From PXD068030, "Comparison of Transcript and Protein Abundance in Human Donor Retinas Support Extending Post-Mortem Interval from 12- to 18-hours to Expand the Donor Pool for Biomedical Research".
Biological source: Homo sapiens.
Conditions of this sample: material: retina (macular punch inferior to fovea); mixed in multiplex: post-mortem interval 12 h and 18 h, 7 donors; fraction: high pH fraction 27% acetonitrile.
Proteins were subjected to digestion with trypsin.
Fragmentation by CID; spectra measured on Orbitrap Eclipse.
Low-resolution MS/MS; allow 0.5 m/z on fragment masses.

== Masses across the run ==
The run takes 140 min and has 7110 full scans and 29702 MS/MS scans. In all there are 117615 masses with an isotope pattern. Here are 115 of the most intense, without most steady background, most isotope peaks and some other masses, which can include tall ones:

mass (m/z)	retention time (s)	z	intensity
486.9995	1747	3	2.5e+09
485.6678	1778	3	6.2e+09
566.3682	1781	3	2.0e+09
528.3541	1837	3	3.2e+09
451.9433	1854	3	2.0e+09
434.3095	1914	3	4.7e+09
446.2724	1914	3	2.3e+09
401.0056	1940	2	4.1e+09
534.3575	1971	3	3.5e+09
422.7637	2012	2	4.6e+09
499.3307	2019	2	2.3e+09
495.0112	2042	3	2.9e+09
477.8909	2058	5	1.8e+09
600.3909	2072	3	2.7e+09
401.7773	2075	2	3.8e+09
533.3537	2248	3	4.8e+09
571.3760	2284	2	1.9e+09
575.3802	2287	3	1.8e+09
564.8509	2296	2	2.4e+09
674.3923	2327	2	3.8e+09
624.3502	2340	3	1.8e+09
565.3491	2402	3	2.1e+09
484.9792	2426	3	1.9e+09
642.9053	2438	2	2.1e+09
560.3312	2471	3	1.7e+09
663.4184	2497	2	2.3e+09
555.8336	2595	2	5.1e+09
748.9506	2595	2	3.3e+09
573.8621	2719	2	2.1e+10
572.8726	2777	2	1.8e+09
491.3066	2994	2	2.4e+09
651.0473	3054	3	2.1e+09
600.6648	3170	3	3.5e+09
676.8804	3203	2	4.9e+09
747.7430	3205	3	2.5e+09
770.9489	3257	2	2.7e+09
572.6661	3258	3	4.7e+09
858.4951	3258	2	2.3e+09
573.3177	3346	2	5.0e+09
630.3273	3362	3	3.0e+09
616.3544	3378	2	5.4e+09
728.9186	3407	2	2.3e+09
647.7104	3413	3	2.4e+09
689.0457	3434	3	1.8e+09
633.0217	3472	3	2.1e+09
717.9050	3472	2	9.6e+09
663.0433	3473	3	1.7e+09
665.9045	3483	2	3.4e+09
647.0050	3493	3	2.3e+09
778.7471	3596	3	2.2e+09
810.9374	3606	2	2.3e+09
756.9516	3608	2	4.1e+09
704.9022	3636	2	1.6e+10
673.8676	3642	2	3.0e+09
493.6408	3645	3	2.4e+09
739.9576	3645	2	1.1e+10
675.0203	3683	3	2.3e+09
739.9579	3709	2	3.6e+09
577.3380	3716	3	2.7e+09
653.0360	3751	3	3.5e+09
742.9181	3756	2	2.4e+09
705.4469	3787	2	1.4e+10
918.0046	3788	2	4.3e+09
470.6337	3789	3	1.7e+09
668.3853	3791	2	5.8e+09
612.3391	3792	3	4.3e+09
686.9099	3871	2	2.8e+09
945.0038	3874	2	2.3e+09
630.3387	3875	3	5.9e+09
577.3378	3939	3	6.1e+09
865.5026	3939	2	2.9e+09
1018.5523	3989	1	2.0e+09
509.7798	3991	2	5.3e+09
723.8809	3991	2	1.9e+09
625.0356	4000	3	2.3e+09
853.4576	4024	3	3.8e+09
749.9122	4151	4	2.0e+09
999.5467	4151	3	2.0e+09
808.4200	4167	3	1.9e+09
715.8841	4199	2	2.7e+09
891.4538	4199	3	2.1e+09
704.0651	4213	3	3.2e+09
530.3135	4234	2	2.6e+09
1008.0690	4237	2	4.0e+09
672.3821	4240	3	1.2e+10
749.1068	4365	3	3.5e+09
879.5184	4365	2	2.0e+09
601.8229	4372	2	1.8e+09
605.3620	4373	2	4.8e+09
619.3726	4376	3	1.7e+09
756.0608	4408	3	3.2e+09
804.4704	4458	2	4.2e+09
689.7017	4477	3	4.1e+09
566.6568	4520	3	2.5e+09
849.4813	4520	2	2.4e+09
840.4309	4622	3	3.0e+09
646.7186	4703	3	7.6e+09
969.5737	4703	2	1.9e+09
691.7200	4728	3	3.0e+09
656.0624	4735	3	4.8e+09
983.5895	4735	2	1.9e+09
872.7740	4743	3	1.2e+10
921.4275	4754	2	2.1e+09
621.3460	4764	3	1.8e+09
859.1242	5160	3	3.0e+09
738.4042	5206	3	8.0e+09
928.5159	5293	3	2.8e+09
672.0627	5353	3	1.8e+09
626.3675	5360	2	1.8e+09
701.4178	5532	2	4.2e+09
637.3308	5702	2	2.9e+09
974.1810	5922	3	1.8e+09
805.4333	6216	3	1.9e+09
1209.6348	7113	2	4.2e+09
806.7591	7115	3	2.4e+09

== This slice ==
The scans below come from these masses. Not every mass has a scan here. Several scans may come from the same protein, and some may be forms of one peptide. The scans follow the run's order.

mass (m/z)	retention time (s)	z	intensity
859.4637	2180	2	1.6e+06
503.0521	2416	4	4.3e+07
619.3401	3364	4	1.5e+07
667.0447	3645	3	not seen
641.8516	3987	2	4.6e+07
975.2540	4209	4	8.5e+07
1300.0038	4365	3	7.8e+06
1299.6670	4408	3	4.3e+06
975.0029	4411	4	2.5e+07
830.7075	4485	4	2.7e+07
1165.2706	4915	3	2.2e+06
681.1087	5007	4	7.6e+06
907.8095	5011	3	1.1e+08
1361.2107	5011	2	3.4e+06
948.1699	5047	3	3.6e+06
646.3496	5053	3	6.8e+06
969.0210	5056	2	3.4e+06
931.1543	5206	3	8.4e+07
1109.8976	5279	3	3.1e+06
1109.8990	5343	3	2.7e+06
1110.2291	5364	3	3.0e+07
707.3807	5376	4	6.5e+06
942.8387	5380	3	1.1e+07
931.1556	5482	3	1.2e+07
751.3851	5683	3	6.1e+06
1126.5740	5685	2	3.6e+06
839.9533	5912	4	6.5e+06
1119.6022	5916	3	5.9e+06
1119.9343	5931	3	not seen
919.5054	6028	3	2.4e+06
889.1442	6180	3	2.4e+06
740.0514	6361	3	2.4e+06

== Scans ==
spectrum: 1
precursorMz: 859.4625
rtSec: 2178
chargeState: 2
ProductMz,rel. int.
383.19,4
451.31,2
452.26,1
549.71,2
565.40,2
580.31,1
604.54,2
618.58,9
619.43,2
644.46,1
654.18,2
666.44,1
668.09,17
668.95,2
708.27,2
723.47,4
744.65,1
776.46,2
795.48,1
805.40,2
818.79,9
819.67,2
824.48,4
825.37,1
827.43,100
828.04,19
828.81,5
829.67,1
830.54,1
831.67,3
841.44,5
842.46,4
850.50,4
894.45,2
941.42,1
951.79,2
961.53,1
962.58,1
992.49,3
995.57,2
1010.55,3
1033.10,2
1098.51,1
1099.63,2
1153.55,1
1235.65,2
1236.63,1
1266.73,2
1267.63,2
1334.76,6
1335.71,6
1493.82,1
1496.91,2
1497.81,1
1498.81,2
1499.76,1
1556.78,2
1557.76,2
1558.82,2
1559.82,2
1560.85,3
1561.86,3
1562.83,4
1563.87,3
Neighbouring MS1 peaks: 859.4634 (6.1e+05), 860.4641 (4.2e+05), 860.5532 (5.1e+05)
Putative peptide: [+304.2071]-M[+15.9949]QQWTGTNK[+304.2071], probability 0.90
Fragment ions:
- 723.47: y4
- 824.48: y5 +T
- 1010.55: y6 +W
- 894.45: b4
- 992.49: y6-H2O
- 850.50: p-H2O²⁺
- 825.37: y5 13C

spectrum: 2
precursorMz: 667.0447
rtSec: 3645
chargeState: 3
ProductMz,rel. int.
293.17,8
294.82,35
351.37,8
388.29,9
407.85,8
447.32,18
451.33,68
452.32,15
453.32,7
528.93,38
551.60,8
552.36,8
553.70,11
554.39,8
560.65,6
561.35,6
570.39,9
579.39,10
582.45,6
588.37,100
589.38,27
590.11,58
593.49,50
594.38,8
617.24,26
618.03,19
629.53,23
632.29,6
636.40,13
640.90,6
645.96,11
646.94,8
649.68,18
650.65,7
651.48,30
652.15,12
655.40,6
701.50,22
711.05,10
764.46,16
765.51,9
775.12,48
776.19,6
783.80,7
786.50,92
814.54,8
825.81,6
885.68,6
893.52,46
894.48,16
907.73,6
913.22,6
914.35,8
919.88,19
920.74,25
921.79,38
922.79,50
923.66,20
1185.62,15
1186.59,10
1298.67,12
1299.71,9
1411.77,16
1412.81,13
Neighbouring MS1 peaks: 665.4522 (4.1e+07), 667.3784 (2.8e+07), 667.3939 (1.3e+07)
Putative peptide: [+304.2071]-MSIQEYELIHK[+304.2071], probability 0.99
Fragment ions:
- 451.33: y1 +K[+304.2071]
- 588.37: y2 +H
- 294.82: y2²⁺
- 701.50: y3 +I
- 351.37: y3²⁺
- 814.54: y4 +L
- 407.85: y4²⁺
- 553.70: y6²⁺ +YE
- 636.40: b3 +[+304.2071]-MSI
- 764.46: b4 +Q
- 893.52: b5 +E
- 447.32: b5²⁺
- 528.93: b6²⁺ +Y
- 1185.62: b7 +E
- 593.49: b7²⁺
- 1298.67: b8 +L
- 649.68: b8²⁺
- 1411.77: b9 +I
- 775.12: b10²⁺ +H
- 570.39: y2-H2O
- 640.90: b8-H2O²⁺
- 452.32: y1 13C
- 589.38: y2 13C
- 765.51: b4 13C
- 894.48: b5 13C
- 1186.59: b7 13C
- 1299.71: b8 13C
- 1412.81: b9 13C

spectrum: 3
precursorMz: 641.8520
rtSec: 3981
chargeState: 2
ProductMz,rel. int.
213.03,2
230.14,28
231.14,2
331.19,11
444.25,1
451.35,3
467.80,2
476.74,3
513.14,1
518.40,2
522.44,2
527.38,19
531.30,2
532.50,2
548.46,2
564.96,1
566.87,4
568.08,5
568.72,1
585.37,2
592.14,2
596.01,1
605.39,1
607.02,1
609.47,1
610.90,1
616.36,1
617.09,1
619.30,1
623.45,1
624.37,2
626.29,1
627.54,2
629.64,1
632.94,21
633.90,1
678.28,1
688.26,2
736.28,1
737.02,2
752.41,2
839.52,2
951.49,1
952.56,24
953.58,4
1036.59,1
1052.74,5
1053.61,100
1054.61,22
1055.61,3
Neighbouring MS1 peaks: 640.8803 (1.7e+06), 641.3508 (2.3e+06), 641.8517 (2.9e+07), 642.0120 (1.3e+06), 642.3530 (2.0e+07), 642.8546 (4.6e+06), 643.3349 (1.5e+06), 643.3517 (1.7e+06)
Putative peptide: [+304.2071]-SVNFSLTPN, probability 0.99
Fragment ions:
- 230.14: y2 +PN
- 331.19: y3 +T
- 752.41: b4
- 839.52: b5 +S
- 952.56: b6 +L
- 1053.61: b7 +T
- 632.94: p-H2O²⁺
- 953.58: b6 13C
- 1054.61: b7 13C

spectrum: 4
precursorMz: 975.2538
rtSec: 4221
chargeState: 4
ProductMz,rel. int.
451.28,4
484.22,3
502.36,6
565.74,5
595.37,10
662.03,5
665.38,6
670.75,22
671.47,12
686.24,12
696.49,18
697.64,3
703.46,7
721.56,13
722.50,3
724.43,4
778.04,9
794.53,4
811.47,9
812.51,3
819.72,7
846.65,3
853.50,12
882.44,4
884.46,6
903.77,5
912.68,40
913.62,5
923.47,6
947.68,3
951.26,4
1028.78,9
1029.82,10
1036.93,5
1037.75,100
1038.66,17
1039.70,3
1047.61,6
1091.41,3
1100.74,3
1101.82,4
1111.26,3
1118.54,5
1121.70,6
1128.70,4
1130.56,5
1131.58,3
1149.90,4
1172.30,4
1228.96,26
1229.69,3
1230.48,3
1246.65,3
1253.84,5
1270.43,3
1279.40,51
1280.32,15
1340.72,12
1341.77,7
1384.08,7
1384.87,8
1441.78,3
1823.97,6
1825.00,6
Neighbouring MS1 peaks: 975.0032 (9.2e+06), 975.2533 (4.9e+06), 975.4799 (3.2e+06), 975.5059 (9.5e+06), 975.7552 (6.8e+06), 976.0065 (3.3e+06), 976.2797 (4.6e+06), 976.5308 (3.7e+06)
Putative peptide: [+304.2071]-YESSLYSQEYSK[+304.2071]PADVTPLN[+0.9840]GFSEGSK[+304.2071] via the M+1 peak, probability 0.90
Fragment ions:
- 451.28: y1 +K[+304.2071]
- 595.37: y3 +GS
- 724.43: y4 +E
- 811.47: y5 +S
- 1130.56: y8 +N[+0.9840]GF
- 1340.72: y10 +PL
- 670.75: y10²⁺
- 721.56: y11²⁺ +T
- 1823.97: y15
- 912.68: y15²⁺
- 1128.70: y16²⁺ +K[+304.2071]
- 1172.30: y17²⁺ +S
- 1253.84: y18²⁺ +Y
- 884.46: b5
- 1047.61: b6 +Y
- 696.49: b9²⁺ +SQE
- 778.04: b10²⁺ +Y
- 1037.75: b12²⁺ +SK[+304.2071]
- 1121.70: b14²⁺ +PA
- 1228.96: b16²⁺ +DV
- 1279.40: b17²⁺ +T
- 794.53: y5-NH3
- 1028.78: b12-H2O²⁺
- 812.51: y5 13C
- 1131.58: y8 13C
- 1341.77: y10 13C
- 1825.00: y15 13C

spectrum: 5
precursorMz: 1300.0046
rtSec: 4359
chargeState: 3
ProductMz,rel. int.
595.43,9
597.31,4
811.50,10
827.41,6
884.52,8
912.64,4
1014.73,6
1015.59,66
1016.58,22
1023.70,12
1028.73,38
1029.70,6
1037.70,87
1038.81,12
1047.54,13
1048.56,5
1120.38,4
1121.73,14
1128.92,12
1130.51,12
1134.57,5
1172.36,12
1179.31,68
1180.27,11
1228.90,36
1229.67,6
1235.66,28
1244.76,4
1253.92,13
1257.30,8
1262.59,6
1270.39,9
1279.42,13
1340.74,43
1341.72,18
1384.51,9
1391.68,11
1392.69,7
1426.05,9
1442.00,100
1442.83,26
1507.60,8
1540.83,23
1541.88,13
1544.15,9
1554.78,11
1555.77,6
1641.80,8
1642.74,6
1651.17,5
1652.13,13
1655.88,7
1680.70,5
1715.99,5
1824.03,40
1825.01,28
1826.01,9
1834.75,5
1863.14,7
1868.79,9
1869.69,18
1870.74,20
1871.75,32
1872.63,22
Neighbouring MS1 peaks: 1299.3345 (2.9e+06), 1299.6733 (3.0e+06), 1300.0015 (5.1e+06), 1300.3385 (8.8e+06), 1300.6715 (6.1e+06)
Putative peptide: [+304.2071]-YESSLYSQEYSK[+304.2071]PADVTPLN[+0.9840]GFSEGSK[+304.2071] via the M+1 peak, probability 0.90
Fragment ions:
- 595.43: y3 +GSK[+304.2071]
- 811.50: y5 +SE
- 1015.59: y7 +GF
- 1130.51: y8 +N[+0.9840]
- 1340.74: y10 +PL
- 1540.83: y12 +VT
- 1655.88: y13 +D
- 1824.03: y15 +PA
- 912.64: y15²⁺
- 1128.92: y16²⁺ +K[+304.2071]
- 1172.36: y17²⁺ +S
- 1253.92: y18²⁺ +Y
- 1426.05: y21²⁺ +SQE
- 1507.60: y22²⁺ +Y
- 1651.17: y25²⁺ +SSL
- 597.31: b2 +[+304.2071]-YE
- 884.52: b5 +SSL
- 1047.54: b6 +Y
- 1134.57: b7 +S
- 1262.59: b8 +Q
- 1391.68: b9 +E
- 1554.78: b10 +Y
- 1641.80: b11 +S
- 1037.70: b12²⁺ +K[+304.2071]
- 1121.73: b14²⁺ +PA
- 1179.31: b15²⁺ +D
- 1228.90: b16²⁺ +V
- 1279.42: b17²⁺ +T
- 1384.51: b19²⁺ +PL
- 1442.00: b20²⁺ +N[+0.9840]
- 1544.15: b22²⁺ +GF
- 1652.13: b24²⁺ +SE
- 1680.70: b25²⁺ +G
- 1028.73: b12-H2O²⁺
- 1270.39: b17-H2O²⁺
- 1016.58: y7 13C
- 1048.56: b6 13C
- 1341.72: y10 13C
- 1392.69: b9 13C
- 1541.88: y12 13C
- 1555.77: b10 13C
- 1642.74: b11 13C
- 1825.01: y15 13C

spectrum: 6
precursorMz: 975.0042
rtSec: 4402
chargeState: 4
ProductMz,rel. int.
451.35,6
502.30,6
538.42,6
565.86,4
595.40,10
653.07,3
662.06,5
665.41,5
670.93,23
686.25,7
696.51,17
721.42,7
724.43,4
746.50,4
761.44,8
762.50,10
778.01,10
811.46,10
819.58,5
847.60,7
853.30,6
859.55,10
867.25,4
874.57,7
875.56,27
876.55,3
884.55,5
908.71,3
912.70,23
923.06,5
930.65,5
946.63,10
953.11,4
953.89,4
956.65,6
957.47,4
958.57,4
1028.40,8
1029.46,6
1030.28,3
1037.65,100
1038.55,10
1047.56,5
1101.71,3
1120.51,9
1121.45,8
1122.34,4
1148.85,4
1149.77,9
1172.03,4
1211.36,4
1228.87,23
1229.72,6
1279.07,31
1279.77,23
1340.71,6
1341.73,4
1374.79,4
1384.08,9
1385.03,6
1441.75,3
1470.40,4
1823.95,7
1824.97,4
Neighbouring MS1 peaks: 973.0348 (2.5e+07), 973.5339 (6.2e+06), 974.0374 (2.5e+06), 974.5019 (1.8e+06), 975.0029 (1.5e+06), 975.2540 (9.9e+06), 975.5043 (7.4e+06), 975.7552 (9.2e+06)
Putative peptide: [+304.2071]-YESSLYSQEYSK[+304.2071]PADVTPLN[+0.9840]GFSEGSK[+304.2071], probability 0.95
Fragment ions:
- 451.35: y1 +K[+304.2071]
- 538.42: y2 +S
- 595.40: y3 +G
- 724.43: y4 +E
- 811.46: y5 +S
- 565.86: y8²⁺ +N[+0.9840]GF
- 1340.71: y10 +PL
- 670.93: y10²⁺
- 721.42: y11²⁺ +T
- 1823.95: y15
- 912.70: y15²⁺
- 884.55: b5
- 1047.56: b6 +Y
- 696.51: b9²⁺ +SQE
- 778.01: b10²⁺ +Y
- 1037.65: b12²⁺ +SK[+304.2071]
- 1228.87: b16²⁺
- 1279.07: b17²⁺ +T
- 1384.08: b19²⁺ +PL
- 1470.40: b21²⁺ +N[+0.9840]G
- 1341.73: y10 13C
- 1824.97: y15 13C

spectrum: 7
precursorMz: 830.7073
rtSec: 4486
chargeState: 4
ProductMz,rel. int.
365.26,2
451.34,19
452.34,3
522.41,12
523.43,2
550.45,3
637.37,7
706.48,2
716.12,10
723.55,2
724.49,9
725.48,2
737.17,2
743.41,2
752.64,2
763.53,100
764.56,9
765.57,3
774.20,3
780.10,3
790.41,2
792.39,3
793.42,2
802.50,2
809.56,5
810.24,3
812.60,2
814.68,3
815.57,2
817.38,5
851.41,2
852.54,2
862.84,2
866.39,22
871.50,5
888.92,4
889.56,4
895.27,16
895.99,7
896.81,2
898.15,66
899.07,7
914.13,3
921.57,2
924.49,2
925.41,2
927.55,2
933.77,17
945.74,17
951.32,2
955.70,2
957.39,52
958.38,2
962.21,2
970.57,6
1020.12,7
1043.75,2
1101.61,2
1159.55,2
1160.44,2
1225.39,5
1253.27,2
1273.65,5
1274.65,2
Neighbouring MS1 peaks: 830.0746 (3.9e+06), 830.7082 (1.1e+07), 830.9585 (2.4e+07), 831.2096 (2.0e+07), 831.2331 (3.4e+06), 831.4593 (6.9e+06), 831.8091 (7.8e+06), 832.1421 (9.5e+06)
Putative peptide: SSHLPTEVIEK[+304.2071]PPAVPVSFEFSDAK[+304.2071], probability 0.99
Fragment ions:
- 451.34: y1 +K[+304.2071]
- 522.41: y2 +A
- 637.37: y3 +D
- 724.49: y4 +S
- 871.50: y5 +F
- 716.12: y10²⁺
- 898.15: y14²⁺
- 763.53: b11²⁺
- 895.99: b14²⁺ +PPA
- 945.74: b15²⁺ +V
- 1225.39: b20²⁺
- 866.39: b21³⁺ +F
- 895.27: b22³⁺ +S
- 957.39: b24³⁺ +DA
- 933.77: y20³⁺ or b23³⁺
- 452.34: y1 13C
- 523.43: y2 13C
- 725.48: y4 13C

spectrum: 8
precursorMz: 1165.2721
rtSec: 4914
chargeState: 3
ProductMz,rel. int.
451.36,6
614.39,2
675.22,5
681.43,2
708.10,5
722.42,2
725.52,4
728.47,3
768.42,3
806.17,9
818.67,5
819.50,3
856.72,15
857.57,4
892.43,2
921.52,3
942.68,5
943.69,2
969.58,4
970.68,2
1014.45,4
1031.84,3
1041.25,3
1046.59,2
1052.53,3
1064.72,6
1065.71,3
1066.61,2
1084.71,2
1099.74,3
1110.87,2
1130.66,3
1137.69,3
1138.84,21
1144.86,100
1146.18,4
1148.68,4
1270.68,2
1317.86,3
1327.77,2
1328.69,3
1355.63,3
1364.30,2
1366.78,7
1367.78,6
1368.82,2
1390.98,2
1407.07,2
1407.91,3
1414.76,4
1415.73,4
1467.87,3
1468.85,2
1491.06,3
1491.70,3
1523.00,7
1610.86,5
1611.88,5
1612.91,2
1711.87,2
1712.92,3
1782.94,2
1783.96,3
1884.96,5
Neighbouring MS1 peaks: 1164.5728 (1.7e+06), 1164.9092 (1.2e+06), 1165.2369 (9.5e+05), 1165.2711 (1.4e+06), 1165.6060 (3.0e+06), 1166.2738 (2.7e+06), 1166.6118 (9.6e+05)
Putative peptide: [+304.2071]-AYAASPTSITVTWETPVSGN[+0.9840]GEIQNYK[+304.2071], probability 0.80; or [+304.2071]-AYAASPTSITVTWETPVSGNGEIQ[+0.9840]NYK[+304.2071], probability 0.10; or [+304.2071]-AYAASPTSITVTWETPVSGNGEIQN[+0.9840]YK[+304.2071], probability 0.05
The doubt is over which residue is modified.
Fragment ions for the leading candidate:
- 451.36: y1 +K[+304.2071]
- 614.39: y2 +Y
- 728.47: y3 +N
- 969.58: y5 +IQ
- 1270.68: y8 +N[+0.9840]GE
- 1327.77: y9 +G
- 1414.76: y10 +S
- 1610.86: y12 +PV
- 806.17: y12²⁺
- 1711.87: y13 +T
- 856.72: y13²⁺
- 1064.72: y16²⁺ +TWE
- 681.43: b4
- 768.42: b5 +S
- 1366.78: b11
- 1467.87: b12 +T
- 1782.94: b14 +WE
- 942.68: b15²⁺ +T
- 1137.69: y7-H2O
- 1148.68: b9-H2O
- 970.68: y5 13C
- 1367.78: b11 13C
- 1415.73: y10 13C
- 1468.85: b12 13C
- 1611.88: y12 13C

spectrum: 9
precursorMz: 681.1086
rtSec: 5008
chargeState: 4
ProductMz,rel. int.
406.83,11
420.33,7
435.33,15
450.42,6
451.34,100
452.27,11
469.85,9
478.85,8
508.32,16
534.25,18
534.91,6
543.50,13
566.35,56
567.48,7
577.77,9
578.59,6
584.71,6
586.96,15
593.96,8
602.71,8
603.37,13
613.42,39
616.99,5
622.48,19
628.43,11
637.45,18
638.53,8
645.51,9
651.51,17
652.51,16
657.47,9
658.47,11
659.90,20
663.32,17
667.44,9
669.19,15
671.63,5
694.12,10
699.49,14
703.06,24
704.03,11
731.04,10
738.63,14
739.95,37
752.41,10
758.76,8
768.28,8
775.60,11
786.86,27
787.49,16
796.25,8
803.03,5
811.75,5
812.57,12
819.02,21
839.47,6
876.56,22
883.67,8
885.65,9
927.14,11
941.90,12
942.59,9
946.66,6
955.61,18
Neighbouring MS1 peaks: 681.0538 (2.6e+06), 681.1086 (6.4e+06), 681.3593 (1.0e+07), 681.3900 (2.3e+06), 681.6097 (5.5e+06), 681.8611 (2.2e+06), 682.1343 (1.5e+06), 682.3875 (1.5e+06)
Putative peptide: [+304.2071]-SPPLIGSESAYESFLSADDK[+304.2071], probability 0.99
Fragment ions:
- 451.34: y1 +K[+304.2071]
- 566.35: y2 +D
- 752.41: y4 +AD
- 839.47: y5 +S
- 420.33: y5²⁺
- 739.95: y10²⁺
- 775.60: y11²⁺ +A
- 819.02: y12²⁺ +S
- 883.67: y13²⁺ +E
- 927.14: y14²⁺ +S
- 955.61: y15²⁺ +G
- 699.49: b4
- 812.57: b5 +I
- 622.48: b10²⁺
- 885.65: b14²⁺
- 946.66: y15-H2O²⁺
- 613.42: b10-H2O²⁺
- 803.03: b13-H2O²⁺
- 452.27: y1 13C
- 567.48: y2 13C

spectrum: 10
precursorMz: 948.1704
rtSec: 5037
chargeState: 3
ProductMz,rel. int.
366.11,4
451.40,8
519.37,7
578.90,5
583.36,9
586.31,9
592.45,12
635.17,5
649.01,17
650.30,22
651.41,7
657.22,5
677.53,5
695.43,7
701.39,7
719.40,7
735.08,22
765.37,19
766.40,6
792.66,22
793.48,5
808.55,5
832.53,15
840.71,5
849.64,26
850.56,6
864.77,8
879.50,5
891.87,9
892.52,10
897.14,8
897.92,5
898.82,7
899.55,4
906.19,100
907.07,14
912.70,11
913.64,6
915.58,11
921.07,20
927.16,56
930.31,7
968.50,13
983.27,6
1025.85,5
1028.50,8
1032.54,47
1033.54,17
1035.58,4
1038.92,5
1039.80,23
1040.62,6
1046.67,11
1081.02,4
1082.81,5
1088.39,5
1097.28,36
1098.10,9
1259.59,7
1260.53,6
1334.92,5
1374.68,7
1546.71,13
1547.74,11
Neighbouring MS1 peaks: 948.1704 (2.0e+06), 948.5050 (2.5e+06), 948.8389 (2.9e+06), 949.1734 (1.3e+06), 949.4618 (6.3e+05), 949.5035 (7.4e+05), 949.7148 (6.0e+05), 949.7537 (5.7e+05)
Putative peptide: [+304.2071]-VDSILLTHIGDDNLPGIN[+0.9840]SM[+15.9949]LQR, probability 0.95
Fragment ions:
- 650.30: y5
- 765.37: y6 +N[+0.9840]
- 1032.54: y9 +PGI
- 1259.59: y11 +NL
- 1374.68: y12 +D
- 1546.71: y14 +GD
- 519.37: b2 +[+304.2071]-VD
- 719.40: b4 +SI
- 832.53: b5 +L
- 1046.67: b7 +LT
- 592.45: b8²⁺ +H
- 649.01: b9²⁺ +I
- 677.53: b10²⁺ +G
- 735.08: b11²⁺ +D
- 792.66: b12²⁺ +D
- 849.64: b13²⁺ +N
- 906.19: b14²⁺ +L
- 983.27: b16²⁺ +PG
- 1039.80: b17²⁺ +I
- 1097.28: b18²⁺ +N[+0.9840]
- 1334.92: b22²⁺
- 701.39: b4-H2O
- 897.14: b14-H2O²⁺
- 651.41: y5 13C
- 766.40: y6 13C
- 1033.54: y9 13C
- 1260.53: y11 13C
- 1547.74: y14 13C

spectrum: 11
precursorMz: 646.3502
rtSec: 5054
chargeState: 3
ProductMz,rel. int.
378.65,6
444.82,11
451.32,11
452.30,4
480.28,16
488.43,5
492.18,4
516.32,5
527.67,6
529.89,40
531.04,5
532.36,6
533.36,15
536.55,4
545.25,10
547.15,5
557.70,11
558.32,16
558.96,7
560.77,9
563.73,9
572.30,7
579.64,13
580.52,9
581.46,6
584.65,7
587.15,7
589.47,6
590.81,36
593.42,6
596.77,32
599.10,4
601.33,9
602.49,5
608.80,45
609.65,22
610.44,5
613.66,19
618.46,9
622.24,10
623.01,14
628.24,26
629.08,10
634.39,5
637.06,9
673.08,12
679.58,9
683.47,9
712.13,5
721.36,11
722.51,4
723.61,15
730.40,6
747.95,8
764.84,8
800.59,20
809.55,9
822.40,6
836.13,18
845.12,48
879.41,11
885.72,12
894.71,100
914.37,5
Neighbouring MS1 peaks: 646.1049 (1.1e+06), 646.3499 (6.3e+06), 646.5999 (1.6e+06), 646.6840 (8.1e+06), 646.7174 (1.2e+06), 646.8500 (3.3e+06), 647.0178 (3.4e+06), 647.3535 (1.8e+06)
Putative peptide: [+304.2071]-AAEAVAAAVGTGATTAAVM, probability 0.90
Fragment ions:
- 492.18: y5
- 593.42: y6 +T
- 721.36: y8 +GA
- 822.40: y9 +T
- 879.41: y10 +G
- 529.89: b9²⁺
- 608.80: b11²⁺ +GT
- 673.08: b13²⁺ +GA
- 723.61: b14²⁺ +T
- 809.55: b16²⁺ +TA
- 845.12: b17²⁺ +A
- 894.71: b18²⁺ +V
- 836.13: b17-H2O²⁺
- 885.72: b18-H2O²⁺
- 558.32: b10²⁺ or b3-H2O
- 722.51: y8 13C

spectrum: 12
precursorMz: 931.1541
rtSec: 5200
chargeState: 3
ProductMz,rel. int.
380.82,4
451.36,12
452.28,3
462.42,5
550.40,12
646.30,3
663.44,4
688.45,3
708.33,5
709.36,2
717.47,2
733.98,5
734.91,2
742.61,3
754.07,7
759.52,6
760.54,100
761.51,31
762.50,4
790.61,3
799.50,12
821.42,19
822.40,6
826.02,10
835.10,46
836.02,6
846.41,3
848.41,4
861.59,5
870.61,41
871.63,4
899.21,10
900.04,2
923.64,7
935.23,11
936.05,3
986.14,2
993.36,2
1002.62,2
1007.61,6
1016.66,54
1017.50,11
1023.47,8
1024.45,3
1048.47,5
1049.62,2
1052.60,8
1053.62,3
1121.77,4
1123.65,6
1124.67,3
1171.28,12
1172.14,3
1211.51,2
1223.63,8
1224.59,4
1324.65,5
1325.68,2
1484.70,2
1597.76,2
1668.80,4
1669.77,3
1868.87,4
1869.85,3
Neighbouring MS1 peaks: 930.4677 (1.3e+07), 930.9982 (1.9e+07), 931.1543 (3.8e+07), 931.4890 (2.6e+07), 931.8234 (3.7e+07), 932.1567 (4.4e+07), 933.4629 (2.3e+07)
Putative peptide: [+304.2071]-GC[+57.0215]DALN[+0.9840]SSLTC[+57.0215]LAAEYPIVK[+304.2071], probability 0.95
Fragment ions:
- 451.36: y1 +K[+304.2071]
- 550.40: y2 +V
- 663.44: y3 +I
- 760.54: y4 +P
- 380.82: y4²⁺
- 923.64: y5 +Y
- 462.42: y5²⁺
- 1052.60: y6 +E
- 1123.65: y7 +A
- 986.14: y15²⁺
- 708.33: b4
- 821.42: b5 +L
- 1023.47: b7 +N[+0.9840]S
- 1223.63: b9 +SL
- 1324.65: b10 +T
- 1484.70: b11 +C[+57.0215]
- 1597.76: b12 +L
- 799.50: b12²⁺
- 1668.80: b13 +A
- 835.10: b13²⁺
- 870.61: b14²⁺ +A
- 1868.87: b15 +E
- 935.23: b15²⁺
- 1016.66: b16²⁺ +Y
- 1121.77: b18²⁺ +PI
- 1171.28: b19²⁺ +V
- 733.98: b11-H2O²⁺
- 826.02: b13-H2O²⁺
- 861.59: b14-H2O²⁺
- 1007.61: b16-H2O²⁺
- 452.28: y1 13C
- 709.36: b4 13C
- 761.51: y4 13C
- 822.40: b5 13C
- 1024.45: b7 13C
- 1053.62: y6 13C
- 1124.67: y7 13C
- 1224.59: b9 13C
- 1325.68: b10 13C
- 1669.77: b13 13C
- 1869.85: b15 13C

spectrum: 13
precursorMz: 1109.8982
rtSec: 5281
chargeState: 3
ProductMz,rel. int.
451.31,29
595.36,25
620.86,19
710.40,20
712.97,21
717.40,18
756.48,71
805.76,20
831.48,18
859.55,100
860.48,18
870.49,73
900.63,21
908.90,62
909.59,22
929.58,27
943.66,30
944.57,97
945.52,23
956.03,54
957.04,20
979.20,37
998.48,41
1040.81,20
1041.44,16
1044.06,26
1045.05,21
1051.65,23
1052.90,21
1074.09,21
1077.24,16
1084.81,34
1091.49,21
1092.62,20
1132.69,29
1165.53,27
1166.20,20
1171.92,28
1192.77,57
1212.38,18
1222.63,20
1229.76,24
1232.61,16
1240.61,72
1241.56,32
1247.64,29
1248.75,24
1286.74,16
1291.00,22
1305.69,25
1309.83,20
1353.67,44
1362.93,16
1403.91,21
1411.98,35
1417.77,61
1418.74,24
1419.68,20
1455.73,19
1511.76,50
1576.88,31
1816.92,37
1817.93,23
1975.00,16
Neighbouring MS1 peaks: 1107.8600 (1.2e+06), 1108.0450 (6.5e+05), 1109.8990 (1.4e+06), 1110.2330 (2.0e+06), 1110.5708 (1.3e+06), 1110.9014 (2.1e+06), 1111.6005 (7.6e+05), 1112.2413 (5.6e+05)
Putative peptide: [+304.2071]-LGELNIGMDGLGNEVSALNQQC[+57.0215]N[+0.9840]GSK[+304.2071], probability 0.98
Fragment ions:
- 451.31: y1 +K[+304.2071]
- 595.36: y3 +GS
- 710.40: y4 +N[+0.9840]
- 998.48: y6 +QC[+57.0215]
- 1240.61: y8 +NQ
- 620.86: y8²⁺
- 1353.67: y9 +L
- 712.97: y10²⁺ +A
- 1511.76: y11 +S
- 756.48: y11²⁺
- 956.03: y15²⁺
- 1041.44: y17²⁺ +GL
- 1192.77: y20²⁺ +GMD
- 1362.93: y23²⁺ +LNI
- 1455.73: y25²⁺ +GE
- 717.40: b4
- 831.48: b5 +N
- 944.57: b6 +I
- 1132.69: b8 +GM
- 1247.64: b9 +D
- 1417.77: b11 +GL
- 859.55: b14²⁺ +GNE
- 1816.92: b15 +V
- 908.90: b15²⁺
- 1975.00: b17 +SA
- 1165.53: b20²⁺ +LNQ
- 1229.76: b21²⁺ +Q
- 1309.83: b22²⁺ +C[+57.0215]
- 1222.63: y8-H2O
- 1286.74: b10-H2O
- 943.66: b16-H2O²⁺
- 979.20: b17-H2O²⁺
- 870.49: y5 or y13²⁺
- 945.52: b6 13C
- 1241.56: y8 13C
- 1248.75: b9 13C
- 1418.74: b11 13C
- 1817.93: b15 13C

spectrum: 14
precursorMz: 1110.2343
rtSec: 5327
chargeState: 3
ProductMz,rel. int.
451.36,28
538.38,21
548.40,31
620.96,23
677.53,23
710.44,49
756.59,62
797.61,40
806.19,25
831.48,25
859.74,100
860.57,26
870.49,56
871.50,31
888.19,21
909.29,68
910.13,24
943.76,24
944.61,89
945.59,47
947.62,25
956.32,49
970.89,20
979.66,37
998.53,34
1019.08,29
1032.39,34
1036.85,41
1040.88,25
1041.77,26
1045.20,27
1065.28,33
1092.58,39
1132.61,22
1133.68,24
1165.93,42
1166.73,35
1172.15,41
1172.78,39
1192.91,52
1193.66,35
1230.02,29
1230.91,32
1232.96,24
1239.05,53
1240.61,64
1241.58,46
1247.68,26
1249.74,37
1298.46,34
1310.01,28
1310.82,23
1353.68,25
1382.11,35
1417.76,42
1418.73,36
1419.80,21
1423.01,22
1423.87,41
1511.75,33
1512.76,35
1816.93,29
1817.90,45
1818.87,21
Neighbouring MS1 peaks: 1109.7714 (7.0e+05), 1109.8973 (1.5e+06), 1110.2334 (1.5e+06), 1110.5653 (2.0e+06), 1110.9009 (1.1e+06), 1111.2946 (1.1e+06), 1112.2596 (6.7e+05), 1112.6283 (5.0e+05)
Putative peptide: [+304.2071]-LGELNIGMDGLGNEVSALNQQC[+57.0215]N[+0.9840]GSK[+304.2071] via the M+1 peak, probability 0.70
Fragment ions:
- 451.36: y1 +K[+304.2071]
- 538.38: y2 +S
- 710.44: y4 +N[+0.9840]G
- 870.49: y5 +C[+57.0215]
- 998.53: y6 +Q
- 1240.61: y8 +NQ
- 620.96: y8²⁺
- 1353.68: y9 +L
- 677.53: y9²⁺
- 1511.75: y11 +SA
- 756.59: y11²⁺
- 806.19: y12²⁺ +V
- 956.32: y15²⁺ +GNE
- 1040.88: y17²⁺ +GL
- 1192.91: y20²⁺ +GMD
- 831.48: b5
- 944.61: b6 +I
- 1132.61: b8 +GM
- 1247.68: b9 +D
- 1417.76: b11 +GL
- 859.74: b14²⁺ +GNE
- 1816.93: b15 +V
- 909.29: b15²⁺
- 1165.93: b20²⁺
- 1230.02: b21²⁺ +Q
- 1310.01: b22²⁺ +C[+57.0215]
- 943.76: b16-H2O²⁺
- 1092.58: b19-H2O²⁺
- 871.50: y5 13C
- 945.59: b6 13C
- 1241.58: y8 13C
- 1418.73: b11 13C
- 1512.76: y11 13C

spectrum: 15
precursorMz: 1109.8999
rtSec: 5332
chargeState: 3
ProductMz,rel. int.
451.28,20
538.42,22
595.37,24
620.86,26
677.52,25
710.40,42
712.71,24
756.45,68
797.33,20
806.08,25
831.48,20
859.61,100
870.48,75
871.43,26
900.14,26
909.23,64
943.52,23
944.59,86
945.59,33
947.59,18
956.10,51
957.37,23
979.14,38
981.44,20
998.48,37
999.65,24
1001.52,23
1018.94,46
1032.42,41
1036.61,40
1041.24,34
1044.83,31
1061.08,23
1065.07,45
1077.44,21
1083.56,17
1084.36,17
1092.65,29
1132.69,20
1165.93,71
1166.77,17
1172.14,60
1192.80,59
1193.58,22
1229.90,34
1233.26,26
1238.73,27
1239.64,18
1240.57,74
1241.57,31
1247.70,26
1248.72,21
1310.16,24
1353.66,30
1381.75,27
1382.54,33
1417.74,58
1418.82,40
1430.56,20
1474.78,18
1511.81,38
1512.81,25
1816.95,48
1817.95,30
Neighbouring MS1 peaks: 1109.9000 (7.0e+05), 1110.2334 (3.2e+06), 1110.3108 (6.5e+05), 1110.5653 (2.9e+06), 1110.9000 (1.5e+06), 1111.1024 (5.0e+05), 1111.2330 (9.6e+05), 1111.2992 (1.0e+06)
The same precursor as scan 13. Recurring here: that scan's y8, y8²⁺, y9, y11, y11²⁺, y15²⁺, y17²⁺ and y20²⁺.
Putative peptide: [+304.2071]-LGELNIGMDGLGNEVSALNQQC[+57.0215]N[+0.9840]GSK[+304.2071], probability 0.98
Fragment ions:
- 451.28: y1 +K[+304.2071]
- 538.42: y2 +S
- 595.37: y3 +G
- 710.40: y4 +N[+0.9840]
- 870.48: y5 +C[+57.0215]
- 998.48: y6 +Q
- 1240.57: y8 +NQ
- 620.86: y8²⁺
- 1353.66: y9 +L
- 677.52: y9²⁺
- 1511.81: y11 +SA
- 756.45: y11²⁺
- 806.08: y12²⁺ +V
- 956.10: y15²⁺ +GNE
- 1041.24: y17²⁺ +GL
- 1192.80: y20²⁺ +GMD
- 831.48: b5
- 944.59: b6 +I
- 1001.52: b7 +G
- 1132.69: b8 +M
- 1247.70: b9 +D
- 1417.74: b11 +GL
- 1474.78: b12 +G
- 859.61: b14²⁺ +NE
- 1816.95: b15 +V
- 909.23: b15²⁺
- 1044.83: b18²⁺ +SAL
- 1165.93: b20²⁺ +NQ
- 1229.90: b21²⁺ +Q
- 981.44: y6-NH3
- 900.14: b15-H2O²⁺
- 943.52: b16-H2O²⁺
- 979.14: b17-H2O²⁺
- 1092.65: b19-H2O²⁺
- 871.43: y5 13C
- 945.59: b6 13C
- 999.65: y6 13C
- 1241.57: y8 13C
- 1248.72: b9 13C
- 1418.82: b11 13C
- 1512.81: y11 13C
- 1817.95: b15 13C

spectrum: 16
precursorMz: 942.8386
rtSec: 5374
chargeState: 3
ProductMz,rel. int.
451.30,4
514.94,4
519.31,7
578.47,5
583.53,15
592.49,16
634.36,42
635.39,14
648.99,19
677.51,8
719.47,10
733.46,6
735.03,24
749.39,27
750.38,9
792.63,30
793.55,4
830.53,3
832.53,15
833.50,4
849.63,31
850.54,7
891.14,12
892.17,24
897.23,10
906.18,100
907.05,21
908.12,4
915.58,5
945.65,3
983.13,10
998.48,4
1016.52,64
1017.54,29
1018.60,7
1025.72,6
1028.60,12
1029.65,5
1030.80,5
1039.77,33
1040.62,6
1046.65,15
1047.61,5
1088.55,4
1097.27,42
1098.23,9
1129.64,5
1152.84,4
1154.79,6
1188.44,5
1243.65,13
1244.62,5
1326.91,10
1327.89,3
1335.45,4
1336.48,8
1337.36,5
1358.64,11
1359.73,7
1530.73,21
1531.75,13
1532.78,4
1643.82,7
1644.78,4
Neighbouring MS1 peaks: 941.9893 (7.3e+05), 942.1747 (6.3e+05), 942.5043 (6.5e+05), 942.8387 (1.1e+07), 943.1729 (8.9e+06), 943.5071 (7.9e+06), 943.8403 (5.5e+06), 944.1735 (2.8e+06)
Compared with scan 10, this peptide measures about 16.00 Da lighter. Shared peaks include scan 10's b10²⁺, b11²⁺, b12²⁺, b13²⁺, b14²⁺, b16²⁺, b17²⁺ and b18²⁺. Shifted by that mass, divided by the ion's charge: that scan's b22²⁺ to 1326.91, y5 to 634.36, y6 to 749.39, y9 to 1016.52, y11 to 1243.65.
Putative peptide: [+304.2071]-VDSILLTHIGDDNLPGIN[+0.9840]SMLQR, probability 0.95
Fragment ions:
- 634.36: y5
- 749.39: y6 +N[+0.9840]
- 1016.52: y9 +PGI
- 1129.64: y10 +L
- 1243.65: y11 +N
- 1358.64: y12 +D
- 1530.73: y14 +GD
- 1643.82: y15 +I
- 891.14: y16²⁺ +H
- 1154.79: y21²⁺
- 519.31: b2 +[+304.2071]-VD
- 719.47: b4 +SI
- 832.53: b5 +L
- 945.65: b6 +L
- 1046.65: b7 +T
- 592.49: b8²⁺ +H
- 648.99: b9²⁺ +I
- 677.51: b10²⁺ +G
- 735.03: b11²⁺ +D
- 792.63: b12²⁺ +D
- 849.63: b13²⁺ +N
- 906.18: b14²⁺ +L
- 983.13: b16²⁺ +PG
- 1039.77: b17²⁺ +I
- 1097.27: b18²⁺ +N[+0.9840]
- 1326.91: b22²⁺
- 1028.60: b7-H2O
- 583.53: b8-H2O²⁺
- 897.23: b14-H2O²⁺
- 578.47: a3
- 635.39: y5 13C
- 750.38: y6 13C
- 833.50: b5 13C
- 1017.54: y9 13C
- 1029.65: b7-H2O 13C
- 1047.61: b7 13C
- 1244.62: y11 13C
- 1359.73: y12 13C
- 1531.75: y14 13C
- 1644.78: y15 13C

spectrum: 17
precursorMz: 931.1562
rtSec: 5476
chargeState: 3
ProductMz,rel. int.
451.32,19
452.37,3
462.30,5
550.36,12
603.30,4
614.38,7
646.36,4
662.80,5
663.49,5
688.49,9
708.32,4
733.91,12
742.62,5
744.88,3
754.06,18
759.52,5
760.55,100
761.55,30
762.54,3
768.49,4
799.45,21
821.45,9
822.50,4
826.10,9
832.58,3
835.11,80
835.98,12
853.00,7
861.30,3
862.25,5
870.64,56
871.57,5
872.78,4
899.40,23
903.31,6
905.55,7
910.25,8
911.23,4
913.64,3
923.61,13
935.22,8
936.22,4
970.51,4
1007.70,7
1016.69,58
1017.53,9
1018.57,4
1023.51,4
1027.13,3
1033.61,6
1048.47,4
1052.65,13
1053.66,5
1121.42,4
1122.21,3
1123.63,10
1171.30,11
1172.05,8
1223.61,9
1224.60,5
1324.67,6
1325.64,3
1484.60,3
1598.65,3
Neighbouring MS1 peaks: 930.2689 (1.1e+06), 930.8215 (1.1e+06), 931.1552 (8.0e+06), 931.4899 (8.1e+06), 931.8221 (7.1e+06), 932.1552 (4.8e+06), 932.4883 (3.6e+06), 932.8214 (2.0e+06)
The same precursor as scan 12, but 5 min later. Shared peaks include that scan's y1, y2, y3, y4, y5, y5²⁺, y6 and y7.
Putative peptide: [+304.2071]-GC[+57.0215]DALN[+0.9840]SSLTC[+57.0215]LAAEYPIVK[+304.2071], probability 0.95
Fragment ions:
- 451.32: y1 +K[+304.2071]
- 550.36: y2 +V
- 663.49: y3 +I
- 760.55: y4 +P
- 923.61: y5 +Y
- 462.30: y5²⁺
- 1052.65: y6 +E
- 1123.63: y7 +A
- 708.32: b4
- 821.45: b5 +L
- 1023.51: b7 +N[+0.9840]S
- 1223.61: b9 +SL
- 1324.67: b10 +T
- 662.80: b10²⁺
- 1484.60: b11 +C[+57.0215]
- 799.45: b12²⁺ +L
- 835.11: b13²⁺ +A
- 870.64: b14²⁺ +A
- 935.22: b15²⁺ +E
- 1016.69: b16²⁺ +Y
- 1171.30: b19²⁺ +PIV
- 905.55: y5-H2O
- 832.58: y12-H2O²⁺
- 1033.61: y16-H2O²⁺
- 733.91: b11-H2O²⁺
- 826.10: b13-H2O²⁺
- 452.37: y1 13C
- 761.55: y4 13C
- 822.50: b5 13C
- 1053.66: y6 13C
- 1224.60: b9 13C
- 1325.64: b10 13C

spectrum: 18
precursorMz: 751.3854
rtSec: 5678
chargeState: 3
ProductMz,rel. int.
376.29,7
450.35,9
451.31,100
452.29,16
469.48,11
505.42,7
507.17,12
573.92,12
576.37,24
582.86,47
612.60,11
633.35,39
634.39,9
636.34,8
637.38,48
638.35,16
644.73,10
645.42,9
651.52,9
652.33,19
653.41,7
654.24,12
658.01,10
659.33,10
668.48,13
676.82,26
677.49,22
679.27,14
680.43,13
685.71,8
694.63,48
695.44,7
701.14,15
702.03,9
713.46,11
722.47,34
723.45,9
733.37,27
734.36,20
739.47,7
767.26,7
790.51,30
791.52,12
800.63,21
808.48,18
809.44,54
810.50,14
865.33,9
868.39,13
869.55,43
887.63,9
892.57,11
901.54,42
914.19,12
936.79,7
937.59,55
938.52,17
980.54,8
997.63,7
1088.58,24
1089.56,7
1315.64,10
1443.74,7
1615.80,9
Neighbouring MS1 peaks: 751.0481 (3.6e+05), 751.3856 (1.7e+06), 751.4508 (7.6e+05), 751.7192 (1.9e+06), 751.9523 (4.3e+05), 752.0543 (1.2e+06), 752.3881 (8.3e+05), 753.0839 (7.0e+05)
Putative peptide: [+304.2071]-ASLTLFC[+47.9847]PEEGDWK[+304.2071], probability 0.90
Fragment ions:
- 451.31: y1 +K[+304.2071]
- 637.38: y2 +W
- 809.44: y4 +GD
- 938.52: y5 +E
- 582.86: y7²⁺ +PE
- 1315.64: y8 +C[+47.9847]
- 376.29: b1 +[+304.2071]-A
- 576.37: b3 +SL
- 677.49: b4 +T
- 790.51: b5 +L
- 937.59: b6 +F
- 1088.58: b7 +C[+47.9847]
- 658.01: b9²⁺ +PE
- 1443.74: b10 +E
- 722.47: b10²⁺
- 1615.80: b12 +GD
- 808.48: b12²⁺
- 901.54: b13²⁺ +W
- 573.92: y7-H2O²⁺
- 659.33: b4-H2O
- 713.46: b10-H2O²⁺
- 892.57: b13-H2O²⁺
- 452.29: y1 13C
- 638.35: y2 13C
- 791.52: b5 13C
- 810.50: y4 13C
- 1089.56: b7 13C

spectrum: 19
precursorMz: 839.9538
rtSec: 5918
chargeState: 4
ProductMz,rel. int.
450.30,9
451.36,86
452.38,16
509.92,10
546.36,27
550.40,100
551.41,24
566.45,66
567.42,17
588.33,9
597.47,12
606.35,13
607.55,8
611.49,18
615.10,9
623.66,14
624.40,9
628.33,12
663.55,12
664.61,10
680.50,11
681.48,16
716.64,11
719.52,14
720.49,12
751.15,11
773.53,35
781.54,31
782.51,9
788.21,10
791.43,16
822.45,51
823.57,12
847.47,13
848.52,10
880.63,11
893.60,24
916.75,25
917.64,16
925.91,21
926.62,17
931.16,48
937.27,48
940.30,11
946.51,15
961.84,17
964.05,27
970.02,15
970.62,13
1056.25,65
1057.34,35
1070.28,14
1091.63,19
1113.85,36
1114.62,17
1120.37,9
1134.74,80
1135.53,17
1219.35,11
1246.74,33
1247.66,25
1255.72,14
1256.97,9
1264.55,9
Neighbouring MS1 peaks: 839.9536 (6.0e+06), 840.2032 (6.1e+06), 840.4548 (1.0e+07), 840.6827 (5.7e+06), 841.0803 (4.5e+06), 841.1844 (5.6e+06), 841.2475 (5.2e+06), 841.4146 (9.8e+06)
Putative peptide: [+304.2071]-TVTLQGNLDPC[+57.0215]ALYASEEEIGQLVK[+304.2071], probability 0.99
Fragment ions:
- 451.36: y1 +K[+304.2071]
- 550.40: y2 +V
- 663.55: y3 +L
- 791.43: y4 +Q
- 1056.25: y16²⁺
- 1113.85: y17²⁺ +D
- 606.35: b3 +[+304.2071]-TVT
- 719.52: b4 +L
- 847.47: b5 +Q
- 1246.74: b9
- 788.21: b12²⁺ +PC[+57.0215]A
- 773.53: y4-H2O
- 588.33: b3-H2O
- 961.84: y6 or b15²⁺
- 452.38: y1 13C
- 551.41: y2 13C
- 1247.66: b9 13C

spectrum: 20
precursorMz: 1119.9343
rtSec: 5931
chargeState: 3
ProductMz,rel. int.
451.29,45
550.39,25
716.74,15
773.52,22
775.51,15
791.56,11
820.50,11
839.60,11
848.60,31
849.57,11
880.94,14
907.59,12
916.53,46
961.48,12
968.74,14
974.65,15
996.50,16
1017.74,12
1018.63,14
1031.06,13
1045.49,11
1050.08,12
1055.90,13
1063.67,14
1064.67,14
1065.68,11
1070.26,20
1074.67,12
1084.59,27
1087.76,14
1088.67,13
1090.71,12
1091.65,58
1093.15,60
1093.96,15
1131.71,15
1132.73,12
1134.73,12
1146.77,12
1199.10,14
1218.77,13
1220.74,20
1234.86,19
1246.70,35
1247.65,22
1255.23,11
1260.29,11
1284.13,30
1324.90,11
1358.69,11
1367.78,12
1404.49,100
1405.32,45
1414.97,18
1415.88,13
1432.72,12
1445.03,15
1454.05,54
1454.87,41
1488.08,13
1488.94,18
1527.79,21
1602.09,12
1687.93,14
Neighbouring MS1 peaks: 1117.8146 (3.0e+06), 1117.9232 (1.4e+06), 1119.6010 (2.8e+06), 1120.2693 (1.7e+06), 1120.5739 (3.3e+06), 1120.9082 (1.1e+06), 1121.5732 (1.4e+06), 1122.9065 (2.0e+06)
Putative peptide: [+304.2071]-TVTLQGN[+0.9840]LDPC[+57.0215]ALYASEEEIGQLVK[+304.2071], probability 0.50; or [+304.2071]-TVTLQGNLDPC[+57.0215]ALYASEEEIGQLVK[+304.2071] via the M+1 peak, probability 0.35; or [+304.2071]-TVTLQ[+0.9840]GNLDPC[+57.0215]ALYASEEEIGQLVK[+304.2071], probability 0.05
The extra dalton could be deamidation or an isotope peak.
Fragment ions for the leading candidate:
- 451.29: y1 +K[+304.2071]
- 550.39: y2 +V
- 791.56: y4 +QL
- 848.60: y5 +G
- 961.48: y6 +I
- 1090.71: y7 +E
- 1055.90: y16²⁺
- 1070.26: b17²⁺
- 1134.73: b18²⁺ +E
- 1199.10: b19²⁺ +E
- 1284.13: b21²⁺ +IG
- 1404.49: b23²⁺ +QL
- 1454.05: b24²⁺ +V
- 773.52: y4-H2O
- 1218.77: y19-H2O²⁺
- 996.50: b16-H2O²⁺
- 1246.70: b20-H2O²⁺
- 849.57: y5 13C

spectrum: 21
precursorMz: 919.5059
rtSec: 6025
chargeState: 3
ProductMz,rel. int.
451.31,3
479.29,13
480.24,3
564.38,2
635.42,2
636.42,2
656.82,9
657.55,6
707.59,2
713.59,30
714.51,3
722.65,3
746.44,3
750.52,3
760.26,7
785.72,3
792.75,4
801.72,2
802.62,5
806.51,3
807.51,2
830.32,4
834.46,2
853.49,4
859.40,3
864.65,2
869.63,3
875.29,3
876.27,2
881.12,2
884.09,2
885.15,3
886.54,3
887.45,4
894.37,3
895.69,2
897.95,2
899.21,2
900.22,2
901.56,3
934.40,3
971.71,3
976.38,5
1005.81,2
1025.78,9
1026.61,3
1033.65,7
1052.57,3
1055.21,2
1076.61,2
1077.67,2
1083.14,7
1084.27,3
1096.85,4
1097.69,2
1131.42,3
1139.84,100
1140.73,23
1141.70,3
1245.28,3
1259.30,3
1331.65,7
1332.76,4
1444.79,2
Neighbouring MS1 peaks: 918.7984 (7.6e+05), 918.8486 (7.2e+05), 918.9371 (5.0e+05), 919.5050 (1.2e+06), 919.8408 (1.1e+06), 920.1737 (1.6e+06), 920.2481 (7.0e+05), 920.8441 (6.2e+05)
Putative peptide: [+304.2071]-DK[+304.2071]AEFILPNGQEVDLPISY, probability 0.90
Fragment ions:
- 479.29: y4
- 806.51: y7 +VDL
- 1331.65: y12
- 1444.79: y13 +L
- 1052.57: b4
- 656.82: b6²⁺ +FI
- 713.59: b7²⁺ +L
- 1025.78: b13²⁺
- 1083.14: b14²⁺ +D
- 1139.84: b15²⁺ +L
- 480.24: y4 13C
- 807.51: y7 13C
- 1332.76: y12 13C

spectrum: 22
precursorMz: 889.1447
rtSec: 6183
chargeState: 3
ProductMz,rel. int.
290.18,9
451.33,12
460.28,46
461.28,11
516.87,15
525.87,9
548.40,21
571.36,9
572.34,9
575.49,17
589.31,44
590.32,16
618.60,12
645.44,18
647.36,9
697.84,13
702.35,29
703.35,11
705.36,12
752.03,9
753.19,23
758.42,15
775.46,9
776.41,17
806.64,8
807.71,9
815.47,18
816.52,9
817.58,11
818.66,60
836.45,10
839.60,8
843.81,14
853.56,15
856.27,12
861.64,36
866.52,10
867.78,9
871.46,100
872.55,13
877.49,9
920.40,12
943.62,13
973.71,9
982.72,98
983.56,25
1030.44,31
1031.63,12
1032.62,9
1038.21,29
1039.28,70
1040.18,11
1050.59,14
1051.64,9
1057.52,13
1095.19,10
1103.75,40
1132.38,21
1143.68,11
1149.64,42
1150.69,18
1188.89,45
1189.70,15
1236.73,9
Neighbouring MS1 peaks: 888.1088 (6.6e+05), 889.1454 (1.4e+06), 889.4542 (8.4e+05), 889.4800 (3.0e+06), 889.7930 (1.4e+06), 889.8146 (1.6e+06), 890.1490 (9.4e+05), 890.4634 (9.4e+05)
Putative peptide: [+304.2071]-SDVTETLVSGTQLSQLIEGLDR, probability 0.99
Fragment ions:
- 290.18: y2 +DR
- 460.28: y4 +GL
- 589.31: y5 +E
- 702.35: y6 +I
- 815.47: y7 +L
- 943.62: y8 +Q
- 1143.68: y10 +LS
- 836.45: b5
- 1050.59: b7 +TL
- 1149.64: b8 +V
- 1236.73: b9 +S
- 697.84: b11²⁺ +GT
- 818.66: b13²⁺ +QL
- 982.72: b16²⁺ +SQL
- 1039.28: b17²⁺ +I
- 1103.75: b18²⁺ +E
- 1132.38: b19²⁺ +G
- 1188.89: b20²⁺ +L
- 973.71: b16-H2O²⁺
- 572.34: y10²⁺ or y5-NH3
- 1030.44: y9 or y19²⁺
- 461.28: y4 13C
- 590.32: y5 13C
- 703.35: y6 13C
- 816.52: y7 13C
- 1051.64: b7 13C
- 1150.69: b8 13C

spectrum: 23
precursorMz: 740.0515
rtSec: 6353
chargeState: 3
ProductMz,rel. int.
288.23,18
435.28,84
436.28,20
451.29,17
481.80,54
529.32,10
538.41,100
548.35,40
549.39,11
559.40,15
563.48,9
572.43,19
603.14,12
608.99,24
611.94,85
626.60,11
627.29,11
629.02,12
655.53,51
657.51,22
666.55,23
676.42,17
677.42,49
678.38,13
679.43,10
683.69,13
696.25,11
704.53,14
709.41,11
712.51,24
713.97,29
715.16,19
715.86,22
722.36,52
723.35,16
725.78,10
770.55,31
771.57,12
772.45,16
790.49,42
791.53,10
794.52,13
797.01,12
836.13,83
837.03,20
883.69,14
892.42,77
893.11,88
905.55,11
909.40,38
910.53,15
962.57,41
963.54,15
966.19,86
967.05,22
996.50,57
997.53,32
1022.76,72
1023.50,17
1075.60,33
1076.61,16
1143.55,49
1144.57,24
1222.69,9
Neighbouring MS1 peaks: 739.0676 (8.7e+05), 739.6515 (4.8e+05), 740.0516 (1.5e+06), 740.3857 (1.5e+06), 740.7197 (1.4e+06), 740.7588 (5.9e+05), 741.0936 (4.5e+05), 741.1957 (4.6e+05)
Putative peptide: [+304.2071]-ESGVIN[+0.9840]GLFSDDMLFLR, probability 0.98
Fragment ions:
- 288.23: y2 +LR
- 435.28: y3 +F
- 548.35: y4 +L
- 679.43: y5 +M
- 794.52: y6 +D
- 909.40: y7 +D
- 996.50: y8 +S
- 1143.55: y9 +F
- 572.43: y9²⁺
- 629.02: y10²⁺ +L
- 657.51: y11²⁺ +G
- 893.11: y16²⁺
- 677.42: b4
- 790.49: b5 +I
- 905.55: b6 +N[+0.9840]
- 962.57: b7 +G
- 1075.60: b8 +L
- 538.41: b8²⁺
- 1222.69: b9 +F
- 611.94: b9²⁺
- 655.53: b10²⁺ +S
- 770.55: b12²⁺ +DD
- 836.13: b13²⁺ +M
- 892.42: b14²⁺ +L
- 966.19: b15²⁺ +F
- 1022.76: b16²⁺ +L
- 563.48: y9-H2O²⁺
- 772.45: b5-H2O
- 529.32: b8-H2O²⁺
- 436.28: y3 13C
- 549.39: y4 13C
- 678.38: b4 13C
- 791.53: b5 13C
- 910.53: y7 13C
- 963.54: b7 13C
- 997.53: y8 13C
- 1076.61: b8 13C
- 1144.57: y9 13C

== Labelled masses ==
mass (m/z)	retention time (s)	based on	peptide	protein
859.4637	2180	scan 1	[+304.2071]-M[+15.9949]QQWTGTNK[+304.2071]	MAP1B
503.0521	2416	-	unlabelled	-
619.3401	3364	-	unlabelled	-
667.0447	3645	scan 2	[+304.2071]-MSIQEYELIHK[+304.2071]	PDC
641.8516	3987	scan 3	[+304.2071]-SVNFSLTPN	MAP1B
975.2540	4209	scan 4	[+304.2071]-YESSLYSQEYSK[+304.2071]PADVTPLN[+0.9840]GFSEGSK[+304.2071] via the M+1 peak	MAP1B
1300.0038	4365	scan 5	[+304.2071]-YESSLYSQEYSK[+304.2071]PADVTPLN[+0.9840]GFSEGSK[+304.2071] via the M+1 peak	MAP1B
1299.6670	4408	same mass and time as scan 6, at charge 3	[+304.2071]-YESSLYSQEYSK[+304.2071]PADVTPLN[+0.9840]GFSEGSK[+304.2071]	MAP1B
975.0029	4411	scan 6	[+304.2071]-YESSLYSQEYSK[+304.2071]PADVTPLN[+0.9840]GFSEGSK[+304.2071]	MAP1B
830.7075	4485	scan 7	SSHLPTEVIEK[+304.2071]PPAVPVSFEFSDAK[+304.2071]	MAP1B
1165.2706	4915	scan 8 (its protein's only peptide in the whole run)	[+304.2071]-AYAASPTSITVTWETPVSGN[+0.9840]GEIQNYK[+304.2071] (site uncertain)	NEO1 (rests on one peptide)
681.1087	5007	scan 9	[+304.2071]-SPPLIGSESAYESFLSADDK[+304.2071]	MAP1B
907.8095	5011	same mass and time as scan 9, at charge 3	[+304.2071]-SPPLIGSESAYESFLSADDK[+304.2071]	MAP1B
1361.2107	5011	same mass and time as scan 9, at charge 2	[+304.2071]-SPPLIGSESAYESFLSADDK[+304.2071]	MAP1B
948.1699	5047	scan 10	[+304.2071]-VDSILLTHIGDDNLPGIN[+0.9840]SM[+15.9949]LQR	MAP1B
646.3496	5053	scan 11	[+304.2071]-AAEAVAAAVGTGATTAAVM	MAP1B
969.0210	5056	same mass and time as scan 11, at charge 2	[+304.2071]-AAEAVAAAVGTGATTAAVM	MAP1B
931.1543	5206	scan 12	[+304.2071]-GC[+57.0215]DALN[+0.9840]SSLTC[+57.0215]LAAEYPIVK[+304.2071]	PDC
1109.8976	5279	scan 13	[+304.2071]-LGELNIGMDGLGNEVSALNQQC[+57.0215]N[+0.9840]GSK[+304.2071]	WDR47
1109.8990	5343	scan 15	[+304.2071]-LGELNIGMDGLGNEVSALNQQC[+57.0215]N[+0.9840]GSK[+304.2071]	WDR47
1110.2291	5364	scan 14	[+304.2071]-LGELNIGMDGLGNEVSALNQQC[+57.0215]N[+0.9840]GSK[+304.2071] via the M+1 peak (uncertain)	WDR47, if the peptide is right
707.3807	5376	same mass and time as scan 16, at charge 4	[+304.2071]-VDSILLTHIGDDNLPGIN[+0.9840]SMLQR	MAP1B
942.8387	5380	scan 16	[+304.2071]-VDSILLTHIGDDNLPGIN[+0.9840]SMLQR	MAP1B
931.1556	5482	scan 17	[+304.2071]-GC[+57.0215]DALN[+0.9840]SSLTC[+57.0215]LAAEYPIVK[+304.2071]	PDC
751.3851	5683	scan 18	[+304.2071]-ASLTLFC[+47.9847]PEEGDWK[+304.2071]	MAP1B
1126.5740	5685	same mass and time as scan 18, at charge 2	[+304.2071]-ASLTLFC[+47.9847]PEEGDWK[+304.2071]	MAP1B
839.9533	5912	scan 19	[+304.2071]-TVTLQGNLDPC[+57.0215]ALYASEEEIGQLVK[+304.2071]	UROD
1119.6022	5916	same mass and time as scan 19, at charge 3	[+304.2071]-TVTLQGNLDPC[+57.0215]ALYASEEEIGQLVK[+304.2071]	UROD
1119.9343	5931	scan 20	[+304.2071]-TVTLQGN[+0.9840]LDPC[+57.0215]ALYASEEEIGQLVK[+304.2071] (uncertain)	UROD
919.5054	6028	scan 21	[+304.2071]-DK[+304.2071]AEFILPNGQEVDLPISY	MAP1B
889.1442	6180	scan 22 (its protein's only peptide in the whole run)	[+304.2071]-SDVTETLVSGTQLSQLIEGLDR	NEO1 (rests on one peptide)
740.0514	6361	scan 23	[+304.2071]-ESGVIN[+0.9840]GLFSDDMLFLR	WDR47

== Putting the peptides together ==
- Scans 1, 3, 4, 5, 6, 7, 9, 10, 11, 16, 18 and 21: 9 peptides of Microtubule-associated protein 1B (MAP1B, P46821). These scans cover residues 184-197, 304-326, 438-465, 791-809, 1165-1191, 1276-1284, 1345-1369 and 1400-1419 of its 2468 residues.
- Scans 2, 12 and 17: 2 peptides of Phosducin (PDC, P20941). These scans cover residues 72-82 and 147-166 of its 246 residues.
- Scans 8 and 22: 2 peptides of Neogenin (NEO1, Q92859). These scans cover residues 547-573 and 680-701 of its 1461 residues.
- Scans 13, 15 and 23: 2 peptides of WD repeat-containing protein 47 (WDR47, O94967). These scans cover residues 37-53 and 483-508 of its 919 residues. Scan 14 may belong here too.